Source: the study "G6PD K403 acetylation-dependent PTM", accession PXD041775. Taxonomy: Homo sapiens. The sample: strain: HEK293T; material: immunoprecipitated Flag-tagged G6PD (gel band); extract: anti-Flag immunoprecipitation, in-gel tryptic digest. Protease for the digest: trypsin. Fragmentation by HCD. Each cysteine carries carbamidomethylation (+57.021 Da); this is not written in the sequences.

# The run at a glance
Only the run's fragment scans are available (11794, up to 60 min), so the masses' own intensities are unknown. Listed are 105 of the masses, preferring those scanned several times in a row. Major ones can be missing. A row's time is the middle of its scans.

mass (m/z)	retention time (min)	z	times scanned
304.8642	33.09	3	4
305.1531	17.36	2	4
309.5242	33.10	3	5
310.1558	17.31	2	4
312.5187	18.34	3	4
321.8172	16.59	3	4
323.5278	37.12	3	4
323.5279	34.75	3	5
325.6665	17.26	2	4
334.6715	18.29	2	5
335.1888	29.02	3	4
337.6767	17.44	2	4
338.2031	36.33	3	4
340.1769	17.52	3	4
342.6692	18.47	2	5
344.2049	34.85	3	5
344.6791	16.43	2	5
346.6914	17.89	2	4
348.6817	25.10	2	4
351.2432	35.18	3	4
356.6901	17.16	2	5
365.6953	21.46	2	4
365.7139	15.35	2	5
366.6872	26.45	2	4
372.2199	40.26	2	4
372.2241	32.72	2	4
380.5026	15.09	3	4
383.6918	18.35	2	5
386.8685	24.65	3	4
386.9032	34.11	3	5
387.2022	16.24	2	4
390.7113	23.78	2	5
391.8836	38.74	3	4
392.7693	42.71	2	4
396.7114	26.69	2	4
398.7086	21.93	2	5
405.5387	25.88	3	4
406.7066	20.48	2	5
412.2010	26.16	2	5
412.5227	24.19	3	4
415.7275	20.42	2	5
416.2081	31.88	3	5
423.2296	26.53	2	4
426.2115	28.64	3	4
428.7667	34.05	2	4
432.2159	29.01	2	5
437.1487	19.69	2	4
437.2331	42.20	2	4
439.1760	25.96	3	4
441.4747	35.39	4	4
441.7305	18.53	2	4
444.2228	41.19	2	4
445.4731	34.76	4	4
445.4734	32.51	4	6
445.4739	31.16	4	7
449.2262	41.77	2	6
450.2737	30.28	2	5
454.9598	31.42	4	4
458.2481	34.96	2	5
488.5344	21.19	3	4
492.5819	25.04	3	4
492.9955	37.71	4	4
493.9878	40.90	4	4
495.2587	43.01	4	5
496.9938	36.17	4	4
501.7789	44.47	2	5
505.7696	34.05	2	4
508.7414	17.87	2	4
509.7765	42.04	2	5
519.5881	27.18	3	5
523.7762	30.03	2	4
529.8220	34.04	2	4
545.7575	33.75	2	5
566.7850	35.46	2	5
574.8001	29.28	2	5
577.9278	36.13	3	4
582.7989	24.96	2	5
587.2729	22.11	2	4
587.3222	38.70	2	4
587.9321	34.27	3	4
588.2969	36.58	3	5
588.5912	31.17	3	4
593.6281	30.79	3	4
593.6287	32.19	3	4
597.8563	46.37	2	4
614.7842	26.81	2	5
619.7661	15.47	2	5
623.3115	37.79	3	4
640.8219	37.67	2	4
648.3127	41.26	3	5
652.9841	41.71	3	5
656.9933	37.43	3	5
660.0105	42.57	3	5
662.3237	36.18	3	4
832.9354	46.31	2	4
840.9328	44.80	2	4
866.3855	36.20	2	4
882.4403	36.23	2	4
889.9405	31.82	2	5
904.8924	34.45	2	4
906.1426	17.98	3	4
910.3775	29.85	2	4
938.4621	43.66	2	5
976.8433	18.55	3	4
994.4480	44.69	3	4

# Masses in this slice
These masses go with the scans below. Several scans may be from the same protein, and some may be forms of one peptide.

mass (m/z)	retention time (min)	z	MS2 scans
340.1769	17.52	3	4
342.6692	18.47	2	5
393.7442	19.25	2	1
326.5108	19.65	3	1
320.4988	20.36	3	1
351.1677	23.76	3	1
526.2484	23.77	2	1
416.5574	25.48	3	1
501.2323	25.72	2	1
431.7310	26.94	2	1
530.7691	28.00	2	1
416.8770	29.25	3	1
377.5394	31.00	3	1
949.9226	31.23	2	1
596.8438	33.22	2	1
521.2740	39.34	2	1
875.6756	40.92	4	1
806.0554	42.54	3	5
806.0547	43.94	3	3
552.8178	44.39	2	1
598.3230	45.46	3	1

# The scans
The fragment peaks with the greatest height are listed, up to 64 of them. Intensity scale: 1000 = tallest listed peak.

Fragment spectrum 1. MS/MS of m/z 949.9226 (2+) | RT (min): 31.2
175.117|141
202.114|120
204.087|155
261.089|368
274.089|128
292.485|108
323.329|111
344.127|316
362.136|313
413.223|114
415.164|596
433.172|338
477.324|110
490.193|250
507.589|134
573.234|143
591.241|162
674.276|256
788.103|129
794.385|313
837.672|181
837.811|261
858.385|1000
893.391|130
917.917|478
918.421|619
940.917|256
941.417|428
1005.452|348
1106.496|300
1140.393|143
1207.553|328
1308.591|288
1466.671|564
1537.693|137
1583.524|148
Proposed peptide: [+42.0106]-AM[+15.9949]TAGTTTTFPM[+15.9949]SNHTR (0.99)
Source protein: Serine/threonine-protein kinase 38-like (STK38L, Q9Y2H1)
Peak identities: 175.117 [y1], 261.089 [b2], 344.127 [b3-H2O], 362.136 [b3], 413.223 [y3], 415.164 [b4-H2O], 433.172 [b4], 490.193 [b5], 573.234 [b6-H2O], 591.241 [b6], 674.276 [b7-H2O], 794.385 [y7-CH4SO], 858.385 [y7], 893.391 [y16 2+], 917.917 [precursor-CH4SO 2+], 918.421 [precursor-CH4SO 2+ isotope], 940.917 [precursor-H2O 2+], 941.417 [precursor-H2O 2+ isotope], 1005.452 [y8], 1106.496 [y9], 1207.553 [y10], 1308.591 [y11], 1466.671 [y13], 1537.693 [y14]

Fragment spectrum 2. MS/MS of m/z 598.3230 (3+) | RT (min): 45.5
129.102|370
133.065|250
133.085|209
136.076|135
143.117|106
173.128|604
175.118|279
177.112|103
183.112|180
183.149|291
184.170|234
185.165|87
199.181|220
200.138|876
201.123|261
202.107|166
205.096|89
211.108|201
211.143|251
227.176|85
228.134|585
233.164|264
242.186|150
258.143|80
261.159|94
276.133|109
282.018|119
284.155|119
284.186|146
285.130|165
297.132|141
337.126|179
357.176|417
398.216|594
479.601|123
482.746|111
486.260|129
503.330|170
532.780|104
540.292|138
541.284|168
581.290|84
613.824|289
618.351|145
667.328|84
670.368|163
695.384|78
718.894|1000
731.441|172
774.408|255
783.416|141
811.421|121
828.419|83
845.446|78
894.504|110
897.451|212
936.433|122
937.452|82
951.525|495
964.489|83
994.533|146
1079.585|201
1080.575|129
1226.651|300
Proposed peptide: NLEPIFQGYIDSLKR (0.99)
Source protein: Keratin, type II cytoskeletal 2 epidermal (KRT2, P35908) (or a close relative), a common contaminant
Peak identities: 136.076 [immonium Y], 173.128 [int SL-CO], 175.118 [y1], 183.112 [int SL-H2O], 183.149 [int PI-CO], 200.138 [a2], 201.123 [int SL], 211.108 [b2-NH3], 211.143 [int PI], 228.134 [b2], 233.164 [int IF-CO], 242.186 [int LK], 261.159 [int IF], 276.133 [int FQ], 357.176 [b3], 479.601 [y12 3+], 503.330 [y4], 540.292 [y9 2+], 613.824 [y10 2+], 618.351 [y5], 670.368 [y11 2+], 718.894 [y12 2+], 731.441 [y6], 774.408 [y13-H2O 2+], 783.416 [y13 2+], 894.504 [y7], 951.525 [y8], 1079.585 [y9], 1226.651 [y10]

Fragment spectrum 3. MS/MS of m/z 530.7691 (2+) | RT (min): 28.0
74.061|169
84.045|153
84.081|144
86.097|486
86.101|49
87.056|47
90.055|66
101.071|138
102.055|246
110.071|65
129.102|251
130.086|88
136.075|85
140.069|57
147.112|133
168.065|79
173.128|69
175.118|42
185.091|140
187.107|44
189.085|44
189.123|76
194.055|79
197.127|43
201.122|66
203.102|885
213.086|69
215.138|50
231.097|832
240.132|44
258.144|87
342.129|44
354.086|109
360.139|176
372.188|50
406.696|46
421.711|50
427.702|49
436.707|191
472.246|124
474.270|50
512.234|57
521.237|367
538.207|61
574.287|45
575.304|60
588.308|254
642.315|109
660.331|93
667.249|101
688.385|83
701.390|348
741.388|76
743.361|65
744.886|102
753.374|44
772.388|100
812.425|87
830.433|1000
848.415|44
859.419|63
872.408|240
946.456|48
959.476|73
Proposed peptide: TEELNREVA (0.99)
Source protein: Keratin, type I cytoskeletal 14 (KRT14, P02533) (or a close relative), a common contaminant
Peak identities: 74.061 [a1], 84.045 [immonium E-H2O], 86.097 [immonium L/I], 87.056 [immonium N], 90.055 [y1], 102.055 [immonium E], 189.123 [y2], 203.102 [a2], 213.086 [b2-H2O], 231.097 [b2], 342.129 [b3-H2O], 360.139 [b3], 372.188 [b6 2+], 427.702 [b7-H2O 2+], 436.707 [b7 2+], 474.270 [y4], 588.308 [y5], 701.390 [y6], 743.361 [b6], 812.425 [y7-H2O], 830.433 [y7], 872.408 [b7], 959.476 [y8]

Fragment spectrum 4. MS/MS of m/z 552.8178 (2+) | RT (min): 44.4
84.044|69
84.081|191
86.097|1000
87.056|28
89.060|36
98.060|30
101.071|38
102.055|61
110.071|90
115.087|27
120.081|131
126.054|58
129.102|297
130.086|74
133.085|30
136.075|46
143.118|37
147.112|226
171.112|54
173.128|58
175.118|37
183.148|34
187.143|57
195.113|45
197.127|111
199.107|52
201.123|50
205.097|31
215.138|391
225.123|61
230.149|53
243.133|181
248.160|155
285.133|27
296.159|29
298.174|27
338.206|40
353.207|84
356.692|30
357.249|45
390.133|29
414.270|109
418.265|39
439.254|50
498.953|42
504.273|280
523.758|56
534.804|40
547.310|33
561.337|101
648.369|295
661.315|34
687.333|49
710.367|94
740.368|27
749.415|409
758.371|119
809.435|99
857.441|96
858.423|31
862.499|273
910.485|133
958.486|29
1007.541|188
Proposed peptide: ELLTSFGPLK (0.99)
Source protein: Splicing factor U2AF 65 kDa subunit (U2AF2, P26368)
Peak identities: 84.044 [immonium E-H2O], 84.081 [immonium K-NH3], 86.097 [immonium L/I], 102.055 [a1], 120.081 [immonium F], 129.102 [y1-H2O], 130.086 [y1-NH3], 147.112 [y1], 205.097 [int FG], 215.138 [a2], 225.123 [b2-H2O], 243.133 [b2], 338.206 [b3-H2O], 357.249 [y3], 414.270 [y4], 439.254 [b4-H2O], 561.337 [y5], 648.369 [y6], 749.415 [y7], 862.499 [y8]

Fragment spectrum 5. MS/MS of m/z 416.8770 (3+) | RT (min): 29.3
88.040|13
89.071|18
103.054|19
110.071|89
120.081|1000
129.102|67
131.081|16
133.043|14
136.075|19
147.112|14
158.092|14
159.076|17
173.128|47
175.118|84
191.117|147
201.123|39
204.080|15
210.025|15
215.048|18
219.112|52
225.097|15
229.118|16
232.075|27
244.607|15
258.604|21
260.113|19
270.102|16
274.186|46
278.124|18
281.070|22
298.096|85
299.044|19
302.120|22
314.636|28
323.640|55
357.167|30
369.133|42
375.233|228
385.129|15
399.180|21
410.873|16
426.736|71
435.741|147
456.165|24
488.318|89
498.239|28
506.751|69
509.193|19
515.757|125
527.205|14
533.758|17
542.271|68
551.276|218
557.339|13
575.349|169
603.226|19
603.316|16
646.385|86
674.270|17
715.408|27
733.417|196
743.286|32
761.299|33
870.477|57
Proposed peptide: FACHSASLTVR (0.99)
Source protein: Non-POU domain-containing octamer-binding protein (NONO, Q15233)
Peak identities: 110.071 [immonium H], 120.081 [immonium F], 131.081 [int SA-CO], 133.043 [immonium C(cam)], 158.092 [y1-NH3], 159.076 [int SA], 173.128 [int SL-CO], 175.118 [y1], 191.117 [a2], 201.123 [int SL], 204.080 [int AC-CO], 219.112 [b2], 225.097 [int HS], 232.075 [int AC], 258.604 [b4 2+], 270.102 [int CH-CO], 274.186 [y2], 298.096 [int CH], 302.120 [b5 2+], 369.133 [int ACH], 375.233 [y3], 385.129 [int CHS], 410.873 [precursor-H2O 3+], 426.736 [y8-H2O 2+], 435.741 [y8 2+], 456.165 [int ACHS], 488.318 [y4], 506.751 [y9-H2O 2+], 515.757 [y9 2+], 542.271 [y10-H2O 2+], 551.276 [y10 2+], 557.339 [y5-H2O], 575.349 [y5], 603.226 [b5], 646.385 [y6], 674.270 [b6], 715.408 [y7-H2O], 733.417 [y7], 743.286 [b7-H2O], 761.299 [b7], 870.477 [y8]

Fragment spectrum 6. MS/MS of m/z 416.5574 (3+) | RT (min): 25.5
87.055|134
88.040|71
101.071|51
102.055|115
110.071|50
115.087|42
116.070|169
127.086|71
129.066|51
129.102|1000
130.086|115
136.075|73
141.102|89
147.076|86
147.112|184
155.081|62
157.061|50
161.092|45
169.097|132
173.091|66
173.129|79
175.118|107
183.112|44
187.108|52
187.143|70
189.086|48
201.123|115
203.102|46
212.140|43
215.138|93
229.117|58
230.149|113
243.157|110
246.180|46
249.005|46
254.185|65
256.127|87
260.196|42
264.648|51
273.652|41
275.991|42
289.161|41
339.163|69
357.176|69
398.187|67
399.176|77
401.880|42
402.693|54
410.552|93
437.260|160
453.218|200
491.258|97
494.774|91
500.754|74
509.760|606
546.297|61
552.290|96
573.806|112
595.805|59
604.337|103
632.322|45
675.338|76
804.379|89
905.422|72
Proposed peptide: TKLTEEEKNR (0.99)
Source protein: Alpha-S2-casein (CSN1S2, P02663, Bos taurus), a common contaminant
Peak identities: 87.055 [immonium N], 102.055 [immonium E], 175.118 [y1], 212.140 [b2-H2O], 230.149 [b2], 264.648 [y4-H2O 2+], 273.652 [y4 2+], 289.161 [y2], 402.693 [y6 2+], 410.552 [precursor-H2O 3+], 453.218 [y7 2+], 500.754 [y8-H2O 2+], 509.760 [y8 2+], 546.297 [y4], 573.806 [y9 2+], 675.338 [y5], 804.379 [y6], 905.422 [y7]

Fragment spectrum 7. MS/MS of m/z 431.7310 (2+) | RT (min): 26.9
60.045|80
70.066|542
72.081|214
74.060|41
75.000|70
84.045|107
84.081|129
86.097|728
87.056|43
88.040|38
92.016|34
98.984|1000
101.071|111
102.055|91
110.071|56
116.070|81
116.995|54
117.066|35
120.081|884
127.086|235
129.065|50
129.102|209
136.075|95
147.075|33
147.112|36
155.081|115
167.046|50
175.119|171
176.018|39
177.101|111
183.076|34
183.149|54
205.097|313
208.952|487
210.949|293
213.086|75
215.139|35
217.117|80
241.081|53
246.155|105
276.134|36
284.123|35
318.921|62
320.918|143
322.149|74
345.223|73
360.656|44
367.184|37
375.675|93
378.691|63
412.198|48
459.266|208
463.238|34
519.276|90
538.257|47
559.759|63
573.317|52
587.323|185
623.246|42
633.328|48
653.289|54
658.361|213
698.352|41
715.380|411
Proposed peptide: FGAQNVAR (0.99)
Source protein: Telomeric repeat-binding factor 2-interacting protein 1 (TERF2IP, Q9NYB0)
Peak identities: 72.081 [immonium V], 84.045 [immonium Q-NH3], 87.056 [immonium N], 101.071 [immonium Q], 120.081 [immonium F], 175.119 [y1], 177.101 [a2], 205.097 [b2], 246.155 [y2], 276.134 [b3], 345.223 [y3], 459.266 [y4], 587.323 [y5], 658.361 [y6], 698.352 [y7-NH3], 715.380 [y7]

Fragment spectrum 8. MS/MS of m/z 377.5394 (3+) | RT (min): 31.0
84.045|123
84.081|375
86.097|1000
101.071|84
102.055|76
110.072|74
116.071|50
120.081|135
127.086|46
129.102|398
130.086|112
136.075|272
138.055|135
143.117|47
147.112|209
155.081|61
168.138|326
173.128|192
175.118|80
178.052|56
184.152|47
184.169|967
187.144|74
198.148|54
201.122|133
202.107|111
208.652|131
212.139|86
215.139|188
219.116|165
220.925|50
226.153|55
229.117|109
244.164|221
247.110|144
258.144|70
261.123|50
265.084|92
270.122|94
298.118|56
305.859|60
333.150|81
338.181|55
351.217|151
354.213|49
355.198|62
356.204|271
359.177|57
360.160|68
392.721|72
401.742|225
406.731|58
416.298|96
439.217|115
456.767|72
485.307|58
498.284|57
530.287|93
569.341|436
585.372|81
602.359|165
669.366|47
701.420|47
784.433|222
Proposed peptide: AM[+15.9949]KPW[+15.9949]IQPK (0.50); else AM[+15.9949]KP[+15.9949]WIQPK (0.25); else something unlisted (0.25)
These differ only in where the modification sits.
Source protein: Alpha-S2-casein (CSN1S2, P02663, Bos taurus), a common contaminant, if the peptide is right
Peak identities, assuming the first: 84.045 [immonium Q-NH3], 84.081 [immonium K-NH3], 86.097 [immonium L/I], 101.071 [immonium Q], 129.102 [y1-H2O], 130.086 [y1-NH3], 147.112 [y1], 155.081 [b2-CH4SO], 226.153 [y2-H2O], 244.164 [y2], 354.213 [y3-H2O], 355.198 [y3-NH3], 356.204 [precursor-CH4SO 3+], 392.721 [y6 2+], 456.767 [y7 2+], 485.307 [y4], 498.284 [y8-CH4SO 2+], 530.287 [y8 2+], 784.433 [y6]

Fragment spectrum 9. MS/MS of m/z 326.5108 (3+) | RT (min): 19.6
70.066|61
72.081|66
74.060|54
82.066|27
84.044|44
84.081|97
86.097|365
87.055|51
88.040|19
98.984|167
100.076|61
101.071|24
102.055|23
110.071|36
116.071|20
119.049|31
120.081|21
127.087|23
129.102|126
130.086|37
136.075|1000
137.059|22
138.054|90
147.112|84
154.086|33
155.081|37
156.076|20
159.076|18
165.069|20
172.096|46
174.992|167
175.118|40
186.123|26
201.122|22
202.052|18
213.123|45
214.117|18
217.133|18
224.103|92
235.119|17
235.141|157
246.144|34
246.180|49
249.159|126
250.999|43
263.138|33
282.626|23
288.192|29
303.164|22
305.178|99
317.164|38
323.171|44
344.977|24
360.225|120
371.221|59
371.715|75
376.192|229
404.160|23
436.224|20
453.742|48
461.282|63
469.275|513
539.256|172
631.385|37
Proposed peptide: AM[+15.9949]QGLTGRK (0.95)
Source protein: Splicing factor U2AF 65 kDa subunit (U2AF2, P26368)
Peak identities: 74.060 [y1 2+], 84.044 [immonium Q-NH3], 84.081 [immonium K-NH3], 86.097 [immonium L/I], 101.071 [immonium Q], 129.102 [y1-H2O], 130.086 [y1-NH3], 147.112 [y1], 155.081 [b2-CH4SO], 305.178 [precursor-CH4SO 3+], 371.221 [y7-H2O 2+], 371.715 [y7-NH3 2+], 404.160 [b4], 453.742 [y8 2+], 461.282 [y4], 631.385 [y6]

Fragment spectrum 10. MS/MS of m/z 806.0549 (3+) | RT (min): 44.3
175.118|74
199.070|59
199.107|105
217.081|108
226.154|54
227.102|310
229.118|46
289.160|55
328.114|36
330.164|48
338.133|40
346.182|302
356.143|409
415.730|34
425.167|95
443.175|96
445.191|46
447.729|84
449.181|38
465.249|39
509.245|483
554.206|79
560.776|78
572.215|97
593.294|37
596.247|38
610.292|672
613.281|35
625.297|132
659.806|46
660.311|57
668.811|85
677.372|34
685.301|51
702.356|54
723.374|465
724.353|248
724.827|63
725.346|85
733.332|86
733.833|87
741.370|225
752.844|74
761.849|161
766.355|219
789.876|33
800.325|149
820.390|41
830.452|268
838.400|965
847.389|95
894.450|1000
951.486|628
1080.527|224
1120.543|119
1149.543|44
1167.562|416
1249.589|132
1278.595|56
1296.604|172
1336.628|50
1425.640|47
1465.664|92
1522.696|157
Proposed peptide: no reliable match

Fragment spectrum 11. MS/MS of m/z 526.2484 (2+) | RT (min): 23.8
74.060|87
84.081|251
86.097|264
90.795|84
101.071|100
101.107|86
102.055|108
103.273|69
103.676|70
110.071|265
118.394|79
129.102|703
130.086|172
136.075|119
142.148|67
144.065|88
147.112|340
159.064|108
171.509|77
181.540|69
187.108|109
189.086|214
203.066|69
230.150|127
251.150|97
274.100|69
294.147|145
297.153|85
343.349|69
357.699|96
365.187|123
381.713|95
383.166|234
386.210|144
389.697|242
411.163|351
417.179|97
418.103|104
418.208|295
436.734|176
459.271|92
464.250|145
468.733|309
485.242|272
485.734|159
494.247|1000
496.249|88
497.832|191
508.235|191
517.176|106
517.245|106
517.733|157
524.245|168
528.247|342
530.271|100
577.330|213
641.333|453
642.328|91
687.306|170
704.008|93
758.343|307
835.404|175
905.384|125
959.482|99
Proposed peptide: DTGHIYAM[+15.9949]K (0.99)
Source protein: Serine/threonine-protein kinase 38-like (STK38L, Q9Y2H1)
Peak identities: 74.060 [immonium T], 84.081 [immonium K-NH3], 86.097 [immonium L/I], 101.107 [immonium K], 110.071 [immonium H], 129.102 [y1-H2O], 130.086 [y1-NH3], 136.075 [immonium Y], 147.112 [y1], 189.086 [a2], 230.150 [y2-CH4SO], 251.150 [int HI], 274.100 [b3], 294.147 [y2], 357.699 [y6-CH4SO 2+], 365.187 [y3], 383.166 [a4], 386.210 [y7-CH4SO 2+], 389.697 [y6 2+], 411.163 [b4], 418.208 [y7 2+], 436.734 [y8-CH4SO 2+], 464.250 [y4-CH4SO], 468.733 [y8 2+], 494.247 [precursor-CH4SO 2+], 496.249 [a5], 517.245 [precursor-H2O 2+], 517.733 [precursor-NH3 2+], 524.245 [b5], 528.247 [y4], 577.330 [y5-CH4SO], 641.333 [y5], 687.306 [b6], 758.343 [b7], 835.404 [y7], 905.384 [b8]

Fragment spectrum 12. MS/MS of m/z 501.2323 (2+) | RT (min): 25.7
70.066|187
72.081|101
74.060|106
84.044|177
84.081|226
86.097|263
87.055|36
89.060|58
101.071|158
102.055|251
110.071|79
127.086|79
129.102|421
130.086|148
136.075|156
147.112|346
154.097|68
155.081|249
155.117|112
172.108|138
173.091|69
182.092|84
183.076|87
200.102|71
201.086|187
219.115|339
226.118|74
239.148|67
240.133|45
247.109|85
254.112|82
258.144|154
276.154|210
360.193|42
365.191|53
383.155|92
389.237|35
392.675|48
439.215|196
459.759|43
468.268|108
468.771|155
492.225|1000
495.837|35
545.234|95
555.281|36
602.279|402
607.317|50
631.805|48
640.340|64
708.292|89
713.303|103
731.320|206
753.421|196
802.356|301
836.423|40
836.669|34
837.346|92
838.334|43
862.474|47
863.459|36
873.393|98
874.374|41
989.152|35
Proposed peptide: QAAEYYEK (0.99)
Source protein: Interferon-induced protein with tetratricopeptide repeats 5 (IFIT5, Q13325)
Peak identities: 84.044 [immonium E-H2O], 84.081 [immonium K-NH3], 101.071 [a1], 102.055 [immonium E], 129.102 [y1-H2O], 130.086 [y1-NH3], 136.075 [immonium Y], 147.112 [y1], 172.108 [a2], 173.091 [int AE-CO], 182.092 [b2-H2O], 183.076 [b2-NH3], 200.102 [b2], 201.086 [int AE], 254.112 [b3-NH3], 258.144 [y2-H2O], 276.154 [y2], 383.155 [b4-NH3], 392.675 [y6-H2O 2+], 439.215 [y3], 492.225 [precursor-H2O 2+], 545.234 [b5-H2O], 602.279 [y4], 708.292 [b6-H2O], 713.303 [y5-H2O], 731.320 [y5], 802.356 [y6], 837.346 [b7-H2O], 873.393 [y7]
Probable co-eluting peptide: M[+15.9949]VINHLEK, 2+, precursor 500.27. Ions: 247.109 [b2], 360.193 [b3], 389.237 [y3], 640.340 [y5], 753.421 [y6]

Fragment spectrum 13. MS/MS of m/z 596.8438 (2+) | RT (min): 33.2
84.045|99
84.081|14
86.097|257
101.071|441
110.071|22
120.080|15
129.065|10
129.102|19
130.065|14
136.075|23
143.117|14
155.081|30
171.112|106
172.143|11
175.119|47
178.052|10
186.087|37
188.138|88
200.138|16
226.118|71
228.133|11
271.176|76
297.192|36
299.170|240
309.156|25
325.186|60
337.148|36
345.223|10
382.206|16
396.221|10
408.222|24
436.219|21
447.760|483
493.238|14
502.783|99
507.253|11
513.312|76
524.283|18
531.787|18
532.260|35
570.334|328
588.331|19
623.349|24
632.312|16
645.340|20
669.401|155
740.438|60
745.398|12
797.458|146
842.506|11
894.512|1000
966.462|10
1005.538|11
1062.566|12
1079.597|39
Proposed peptide: no peptide assigned

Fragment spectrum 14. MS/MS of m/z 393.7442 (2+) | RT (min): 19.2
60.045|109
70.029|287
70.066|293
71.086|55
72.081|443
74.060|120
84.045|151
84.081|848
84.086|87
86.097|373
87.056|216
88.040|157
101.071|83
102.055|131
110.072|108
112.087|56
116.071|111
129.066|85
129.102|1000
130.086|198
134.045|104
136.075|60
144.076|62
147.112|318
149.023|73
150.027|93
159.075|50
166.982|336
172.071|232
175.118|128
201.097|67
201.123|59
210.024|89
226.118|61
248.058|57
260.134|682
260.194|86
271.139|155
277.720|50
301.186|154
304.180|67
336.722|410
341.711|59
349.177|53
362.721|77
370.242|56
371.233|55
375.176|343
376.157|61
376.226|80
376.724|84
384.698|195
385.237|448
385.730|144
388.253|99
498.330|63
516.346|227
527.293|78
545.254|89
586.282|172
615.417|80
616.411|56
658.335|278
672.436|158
Proposed peptide: NGVKQIK (0.99)
Source protein: Clusterin (CLU, P10909)
Peak identities: 72.081 [immonium V], 84.045 [immonium Q-NH3], 84.081 [immonium K-NH3], 86.097 [immonium L/I], 87.056 [a1], 101.071 [immonium Q], 129.102 [y1-H2O], 130.086 [y1-NH3], 144.076 [a2], 147.112 [y1], 172.071 [b2], 260.194 [y2], 271.139 [b3], 336.722 [y6 2+], 370.242 [y3-H2O], 388.253 [y3], 516.346 [y4], 527.293 [b5], 615.417 [y5], 672.436 [y6]

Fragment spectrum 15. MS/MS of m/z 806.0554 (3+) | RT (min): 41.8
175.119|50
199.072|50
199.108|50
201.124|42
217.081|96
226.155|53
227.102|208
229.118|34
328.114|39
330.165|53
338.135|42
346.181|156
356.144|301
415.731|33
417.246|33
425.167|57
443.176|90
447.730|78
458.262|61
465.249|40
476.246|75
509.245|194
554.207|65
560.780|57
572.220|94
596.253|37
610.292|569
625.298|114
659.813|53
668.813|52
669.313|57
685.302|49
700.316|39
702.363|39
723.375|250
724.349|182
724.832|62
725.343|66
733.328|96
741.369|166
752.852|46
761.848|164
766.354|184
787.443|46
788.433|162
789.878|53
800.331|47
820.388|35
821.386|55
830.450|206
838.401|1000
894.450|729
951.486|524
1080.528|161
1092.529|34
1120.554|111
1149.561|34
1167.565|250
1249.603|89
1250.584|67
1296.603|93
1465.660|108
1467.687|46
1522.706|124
Proposed peptide: none found

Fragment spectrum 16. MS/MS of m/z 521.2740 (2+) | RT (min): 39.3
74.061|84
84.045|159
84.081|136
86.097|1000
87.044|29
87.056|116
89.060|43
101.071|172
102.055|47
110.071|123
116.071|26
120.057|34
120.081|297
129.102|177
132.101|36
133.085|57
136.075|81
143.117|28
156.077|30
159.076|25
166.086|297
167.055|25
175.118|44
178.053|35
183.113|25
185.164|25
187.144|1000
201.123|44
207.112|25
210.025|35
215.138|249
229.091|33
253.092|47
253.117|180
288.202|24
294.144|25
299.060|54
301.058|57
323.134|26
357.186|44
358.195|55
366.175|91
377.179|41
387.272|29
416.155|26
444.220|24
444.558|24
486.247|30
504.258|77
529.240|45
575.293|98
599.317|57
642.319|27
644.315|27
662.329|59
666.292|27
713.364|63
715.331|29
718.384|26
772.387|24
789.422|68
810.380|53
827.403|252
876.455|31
Proposed peptide: TLNNKFASF (0.99)
Source protein: Keratin, type II cytoskeletal 2 epidermal (KRT2, P35908) (or a close relative), a common contaminant
Peak identities: 74.061 [a1], 84.081 [immonium K-NH3], 86.097 [immonium L/I], 87.056 [immonium N], 120.081 [immonium F], 159.076 [int AS], 166.086 [y1], 187.144 [a2], 215.138 [b2], 229.091 [int NN], 253.117 [y2], 357.186 [y6 2+], 504.258 [int NNKF], 599.317 [y5], 713.364 [y6], 718.384 [b6], 789.422 [b7], 810.380 [y7-NH3], 827.403 [y7], 876.455 [b8]

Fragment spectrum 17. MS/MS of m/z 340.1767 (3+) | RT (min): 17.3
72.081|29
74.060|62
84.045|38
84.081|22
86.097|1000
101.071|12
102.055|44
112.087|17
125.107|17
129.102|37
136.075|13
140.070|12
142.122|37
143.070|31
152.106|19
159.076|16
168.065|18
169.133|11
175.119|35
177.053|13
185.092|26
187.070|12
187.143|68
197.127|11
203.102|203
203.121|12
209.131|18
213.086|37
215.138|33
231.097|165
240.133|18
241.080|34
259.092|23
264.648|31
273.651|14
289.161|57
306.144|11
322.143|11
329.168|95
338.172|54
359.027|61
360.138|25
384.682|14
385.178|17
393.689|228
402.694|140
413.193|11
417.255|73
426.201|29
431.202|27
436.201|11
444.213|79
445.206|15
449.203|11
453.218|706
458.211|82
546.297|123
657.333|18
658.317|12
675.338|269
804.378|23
Against scan 6, the neutral mass is about 229.14 Da lighter. Recurring here: scan 6's y1, y2, y4, y4 2+, y5, y6, y6 2+ and y7 2+.
Proposed peptide: LTEEEKNR (0.99)
Source protein: Alpha-S2-casein (CSN1S2, P02663, Bos taurus), a common contaminant
Peak identities: 74.060 [immonium T], 84.045 [immonium E-H2O], 84.081 [immonium K-NH3], 86.097 [immonium L/I], 102.055 [immonium E], 112.087 [immonium R-NH3], 175.119 [y1], 187.143 [a2], 197.127 [b2-H2O], 203.102 [int TE-CO], 209.131 [y3 2+], 213.086 [int TE-H2O], 215.138 [b2], 231.097 [int TE], 241.080 [int EE-H2O], 259.092 [int EE], 264.648 [y4-H2O 2+], 273.651 [y4 2+], 289.161 [y2], 329.168 [y5-H2O 2+], 338.172 [y5 2+], 360.138 [int TEE], 393.689 [y6-H2O 2+], 402.694 [y6 2+], 417.255 [y3], 444.213 [y7-H2O 2+], 453.218 [y7 2+], 546.297 [y4], 657.333 [y5-H2O], 658.317 [y5-NH3], 675.338 [y5], 804.378 [y6]

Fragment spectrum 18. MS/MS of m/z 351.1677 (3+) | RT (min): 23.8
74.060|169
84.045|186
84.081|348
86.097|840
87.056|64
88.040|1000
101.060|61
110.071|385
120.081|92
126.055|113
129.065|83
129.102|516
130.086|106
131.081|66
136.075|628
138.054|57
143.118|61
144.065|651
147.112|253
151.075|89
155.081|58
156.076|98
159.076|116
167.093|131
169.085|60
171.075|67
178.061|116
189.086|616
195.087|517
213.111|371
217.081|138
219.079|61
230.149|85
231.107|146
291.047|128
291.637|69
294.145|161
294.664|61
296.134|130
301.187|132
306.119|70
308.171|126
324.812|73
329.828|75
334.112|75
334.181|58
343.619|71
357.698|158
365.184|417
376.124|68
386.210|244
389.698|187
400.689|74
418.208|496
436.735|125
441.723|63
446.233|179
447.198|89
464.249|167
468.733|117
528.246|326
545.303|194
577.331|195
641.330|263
Same neutral mass as scan 11, at another charge and at about the same time. Shared peaks include scan 11's y1, y2, y3, y4, y5, y6 2+, y7 2+ and y8 2+.
Proposed peptide: DTGHIYAM[+15.9949]K (0.99)
Source protein: Serine/threonine-protein kinase 38-like (STK38L, Q9Y2H1)
Peak identities: 74.060 [y1 2+], 84.081 [immonium K-NH3], 86.097 [immonium L/I], 88.040 [a1], 110.071 [immonium H], 129.102 [y1-H2O], 130.086 [y1-NH3], 131.081 [int TG-CO], 136.075 [immonium Y], 147.112 [y1], 159.076 [int TG], 167.093 [int GH-CO], 189.086 [a2], 195.087 [int GH], 217.081 [b2], 219.079 [int AM[+15.9949]], 230.149 [y2-CH4SO], 294.145 [y2], 296.134 [int TGH], 301.187 [y3-CH4SO], 308.171 [int GHI], 357.698 [y6-CH4SO 2+], 365.184 [y3], 386.210 [y7-CH4SO 2+], 389.698 [y6 2+], 418.208 [y7 2+], 436.735 [y8-CH4SO 2+], 464.249 [y4-CH4SO], 468.733 [y8 2+], 528.246 [y4], 577.331 [y5-CH4SO], 641.330 [y5]

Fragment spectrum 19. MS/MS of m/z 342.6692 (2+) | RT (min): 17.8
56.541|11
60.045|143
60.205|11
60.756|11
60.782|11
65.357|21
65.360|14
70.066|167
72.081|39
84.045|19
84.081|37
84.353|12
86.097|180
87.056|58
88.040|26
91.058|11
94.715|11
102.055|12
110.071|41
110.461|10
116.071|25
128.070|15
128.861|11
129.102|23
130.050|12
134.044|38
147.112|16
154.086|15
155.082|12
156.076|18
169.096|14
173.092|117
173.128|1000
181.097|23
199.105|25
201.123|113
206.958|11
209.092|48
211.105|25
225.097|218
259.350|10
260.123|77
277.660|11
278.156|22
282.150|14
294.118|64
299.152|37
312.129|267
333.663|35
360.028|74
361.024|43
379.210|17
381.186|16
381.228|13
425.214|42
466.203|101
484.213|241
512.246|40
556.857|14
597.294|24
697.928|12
Proposed peptide: SLSHSPG (0.65); else something unlisted (0.35)
Peak identities: 60.045 [a1], 70.066 [immonium P], 86.097 [immonium L/I], 110.071 [immonium H], 155.082 [y2-H2O], 173.092 [y2], 173.128 [a2], 201.123 [b2], 225.097 [int SH], 260.123 [y3], 294.118 [int SHS-H2O], 299.152 [y6 2+], 312.129 [int SHS], 333.663 [precursor-H2O 2+], 425.214 [b4], 466.203 [y5-H2O], 484.213 [y5], 512.246 [b5], 597.294 [y6]

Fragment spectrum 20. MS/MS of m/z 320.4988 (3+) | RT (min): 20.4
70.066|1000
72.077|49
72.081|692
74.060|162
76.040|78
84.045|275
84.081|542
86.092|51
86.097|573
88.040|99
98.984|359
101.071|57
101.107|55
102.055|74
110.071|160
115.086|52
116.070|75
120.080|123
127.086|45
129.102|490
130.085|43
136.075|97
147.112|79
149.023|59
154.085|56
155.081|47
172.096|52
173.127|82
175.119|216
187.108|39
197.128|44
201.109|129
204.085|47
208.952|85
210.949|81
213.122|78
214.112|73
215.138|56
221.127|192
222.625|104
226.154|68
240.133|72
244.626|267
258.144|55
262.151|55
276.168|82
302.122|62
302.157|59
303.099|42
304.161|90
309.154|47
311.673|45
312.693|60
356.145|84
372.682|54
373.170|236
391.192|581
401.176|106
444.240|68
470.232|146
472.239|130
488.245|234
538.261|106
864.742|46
Proposed peptide: KEDVPSER (0.99)
Source protein: Alpha-S1-casein (CSN1S1, P02662, Bos taurus), a common contaminant
Peak identities: 70.066 [immonium P], 72.081 [immonium V], 84.045 [immonium E-H2O], 84.081 [immonium K-NH3], 88.040 [immonium D], 101.107 [a1], 102.055 [immonium E], 175.119 [y1], 197.128 [int VP], 240.133 [b2-H2O], 244.626 [y4 2+], 258.144 [b2], 304.161 [y2], 356.145 [b3-NH3], 373.170 [b3], 391.192 [y3], 444.240 [a4], 470.232 [y4-H2O], 472.239 [b4], 488.245 [y4]

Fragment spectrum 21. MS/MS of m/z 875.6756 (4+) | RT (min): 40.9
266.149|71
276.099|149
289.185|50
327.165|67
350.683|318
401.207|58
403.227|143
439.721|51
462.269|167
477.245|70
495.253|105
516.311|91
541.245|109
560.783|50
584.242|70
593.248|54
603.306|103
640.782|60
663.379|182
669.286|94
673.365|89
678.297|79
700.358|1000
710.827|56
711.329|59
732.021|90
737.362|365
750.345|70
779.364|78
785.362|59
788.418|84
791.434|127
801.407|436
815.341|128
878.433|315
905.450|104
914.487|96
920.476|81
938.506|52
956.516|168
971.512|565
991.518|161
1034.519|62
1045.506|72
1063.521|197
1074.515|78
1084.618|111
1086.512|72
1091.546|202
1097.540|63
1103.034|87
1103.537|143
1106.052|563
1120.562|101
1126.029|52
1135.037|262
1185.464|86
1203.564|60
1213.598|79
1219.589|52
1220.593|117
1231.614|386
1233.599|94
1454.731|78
Proposed peptide: GAM[+15.9949]PPAPVPAGTPAPPGPATMM[+31.9898]PDGTLGLTPPTTER (0.20); else GAM[+15.9949]PPAPVPAGTPAPPGPATM[+31.9898]MPDGTLGLTPPTTER (0.20); else something unlisted (0.60)
These differ only in where the modification sits.
Source protein: Non-POU domain-containing octamer-binding protein (NONO, Q15233), if the peptide is right
Peak identities, assuming the first: 266.149 [int PPA], 276.099 [b3], 327.165 [int PAGT], 350.683 [y6 2+], 401.207 [y7 2+], 462.269 [int PPAPV], 477.245 [b6-CH4SO], 495.253 [int PAGTPA], 541.245 [b6], 603.306 [y5], 673.365 [b8-CH4SO], 700.358 [y6], 737.362 [b8], 801.407 [y7], 905.450 [b10], 914.487 [y8], 971.512 [y9], 1045.506 [b12-H2O], 1063.521 [b12], 1086.512 [y21 2+], 1126.029 [y22-H2O 2+], 1135.037 [y22 2+], 1213.598 [b14-H2O], 1231.614 [b14], 1454.731 [y14]

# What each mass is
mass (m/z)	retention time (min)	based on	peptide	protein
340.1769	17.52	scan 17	LTEEEKNR	CSN1S2 of Bos taurus, a contaminant
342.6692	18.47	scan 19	SLSHSPG (uncertain)	-
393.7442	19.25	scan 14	NGVKQIK	CLU
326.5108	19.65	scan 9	AM[+15.9949]QGLTGRK	U2AF2
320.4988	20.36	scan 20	KEDVPSER	CSN1S1 of Bos taurus, a contaminant
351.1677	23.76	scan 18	DTGHIYAM[+15.9949]K	STK38L
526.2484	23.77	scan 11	DTGHIYAM[+15.9949]K	STK38L
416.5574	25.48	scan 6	TKLTEEEKNR	CSN1S2 of Bos taurus, a contaminant
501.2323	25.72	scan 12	QAAEYYEK	IFIT5
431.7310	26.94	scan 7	FGAQNVAR	TERF2IP
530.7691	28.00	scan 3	TEELNREVA	KRT14 (or a close relative), a contaminant
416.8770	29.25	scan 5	FACHSASLTVR	NONO
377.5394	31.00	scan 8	AM[+15.9949]KPW[+15.9949]IQPK (only a guess)	CSN1S2 of Bos taurus, a contaminant, if the peptide is right
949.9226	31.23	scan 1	[+42.0106]-AM[+15.9949]TAGTTTTFPM[+15.9949]SNHTR	STK38L
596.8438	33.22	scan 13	unknown	-
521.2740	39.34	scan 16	TLNNKFASF	KRT2 (or a close relative), a contaminant
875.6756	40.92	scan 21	GAM[+15.9949]PPAPVPAGTPAPPGPATMM[+31.9898]PDGTLGLTPPTTER (only a guess)	NONO, if the peptide is right
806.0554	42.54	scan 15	unknown	-
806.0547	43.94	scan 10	unknown	-
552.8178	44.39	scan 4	ELLTSFGPLK	U2AF2
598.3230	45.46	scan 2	NLEPIFQGYIDSLKR	KRT2 (or a close relative), a contaminant

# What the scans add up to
- Scans 1, 11 and 18: 2 peptides of Serine/threonine-protein kinase 38-like (STK38L, Q9Y2H1). These scans cover residues 2-18 and 111-119 of its 464 residues.
- Scans 2 and 16: 2 peptides of Keratin, type II cytoskeletal 2 epidermal (KRT2, P35908), a common contaminant. These scans cover residues 184-192 and 224-238 of its 639 residues. 1 of the peptides could also come from a close relative.
- Scans 4 and 9: 2 peptides of Splicing factor U2AF 65 kDa subunit (U2AF2, P26368). These scans cover residues 277-286 and 445-453 of its 475 residues.
- Scans 6 and 17: 2 peptides of Alpha-S2-casein (CSN1S2, P02663, Bos taurus), a common contaminant. These scans cover residues 166-175 of its 222 residues. Scan 8 may belong here too.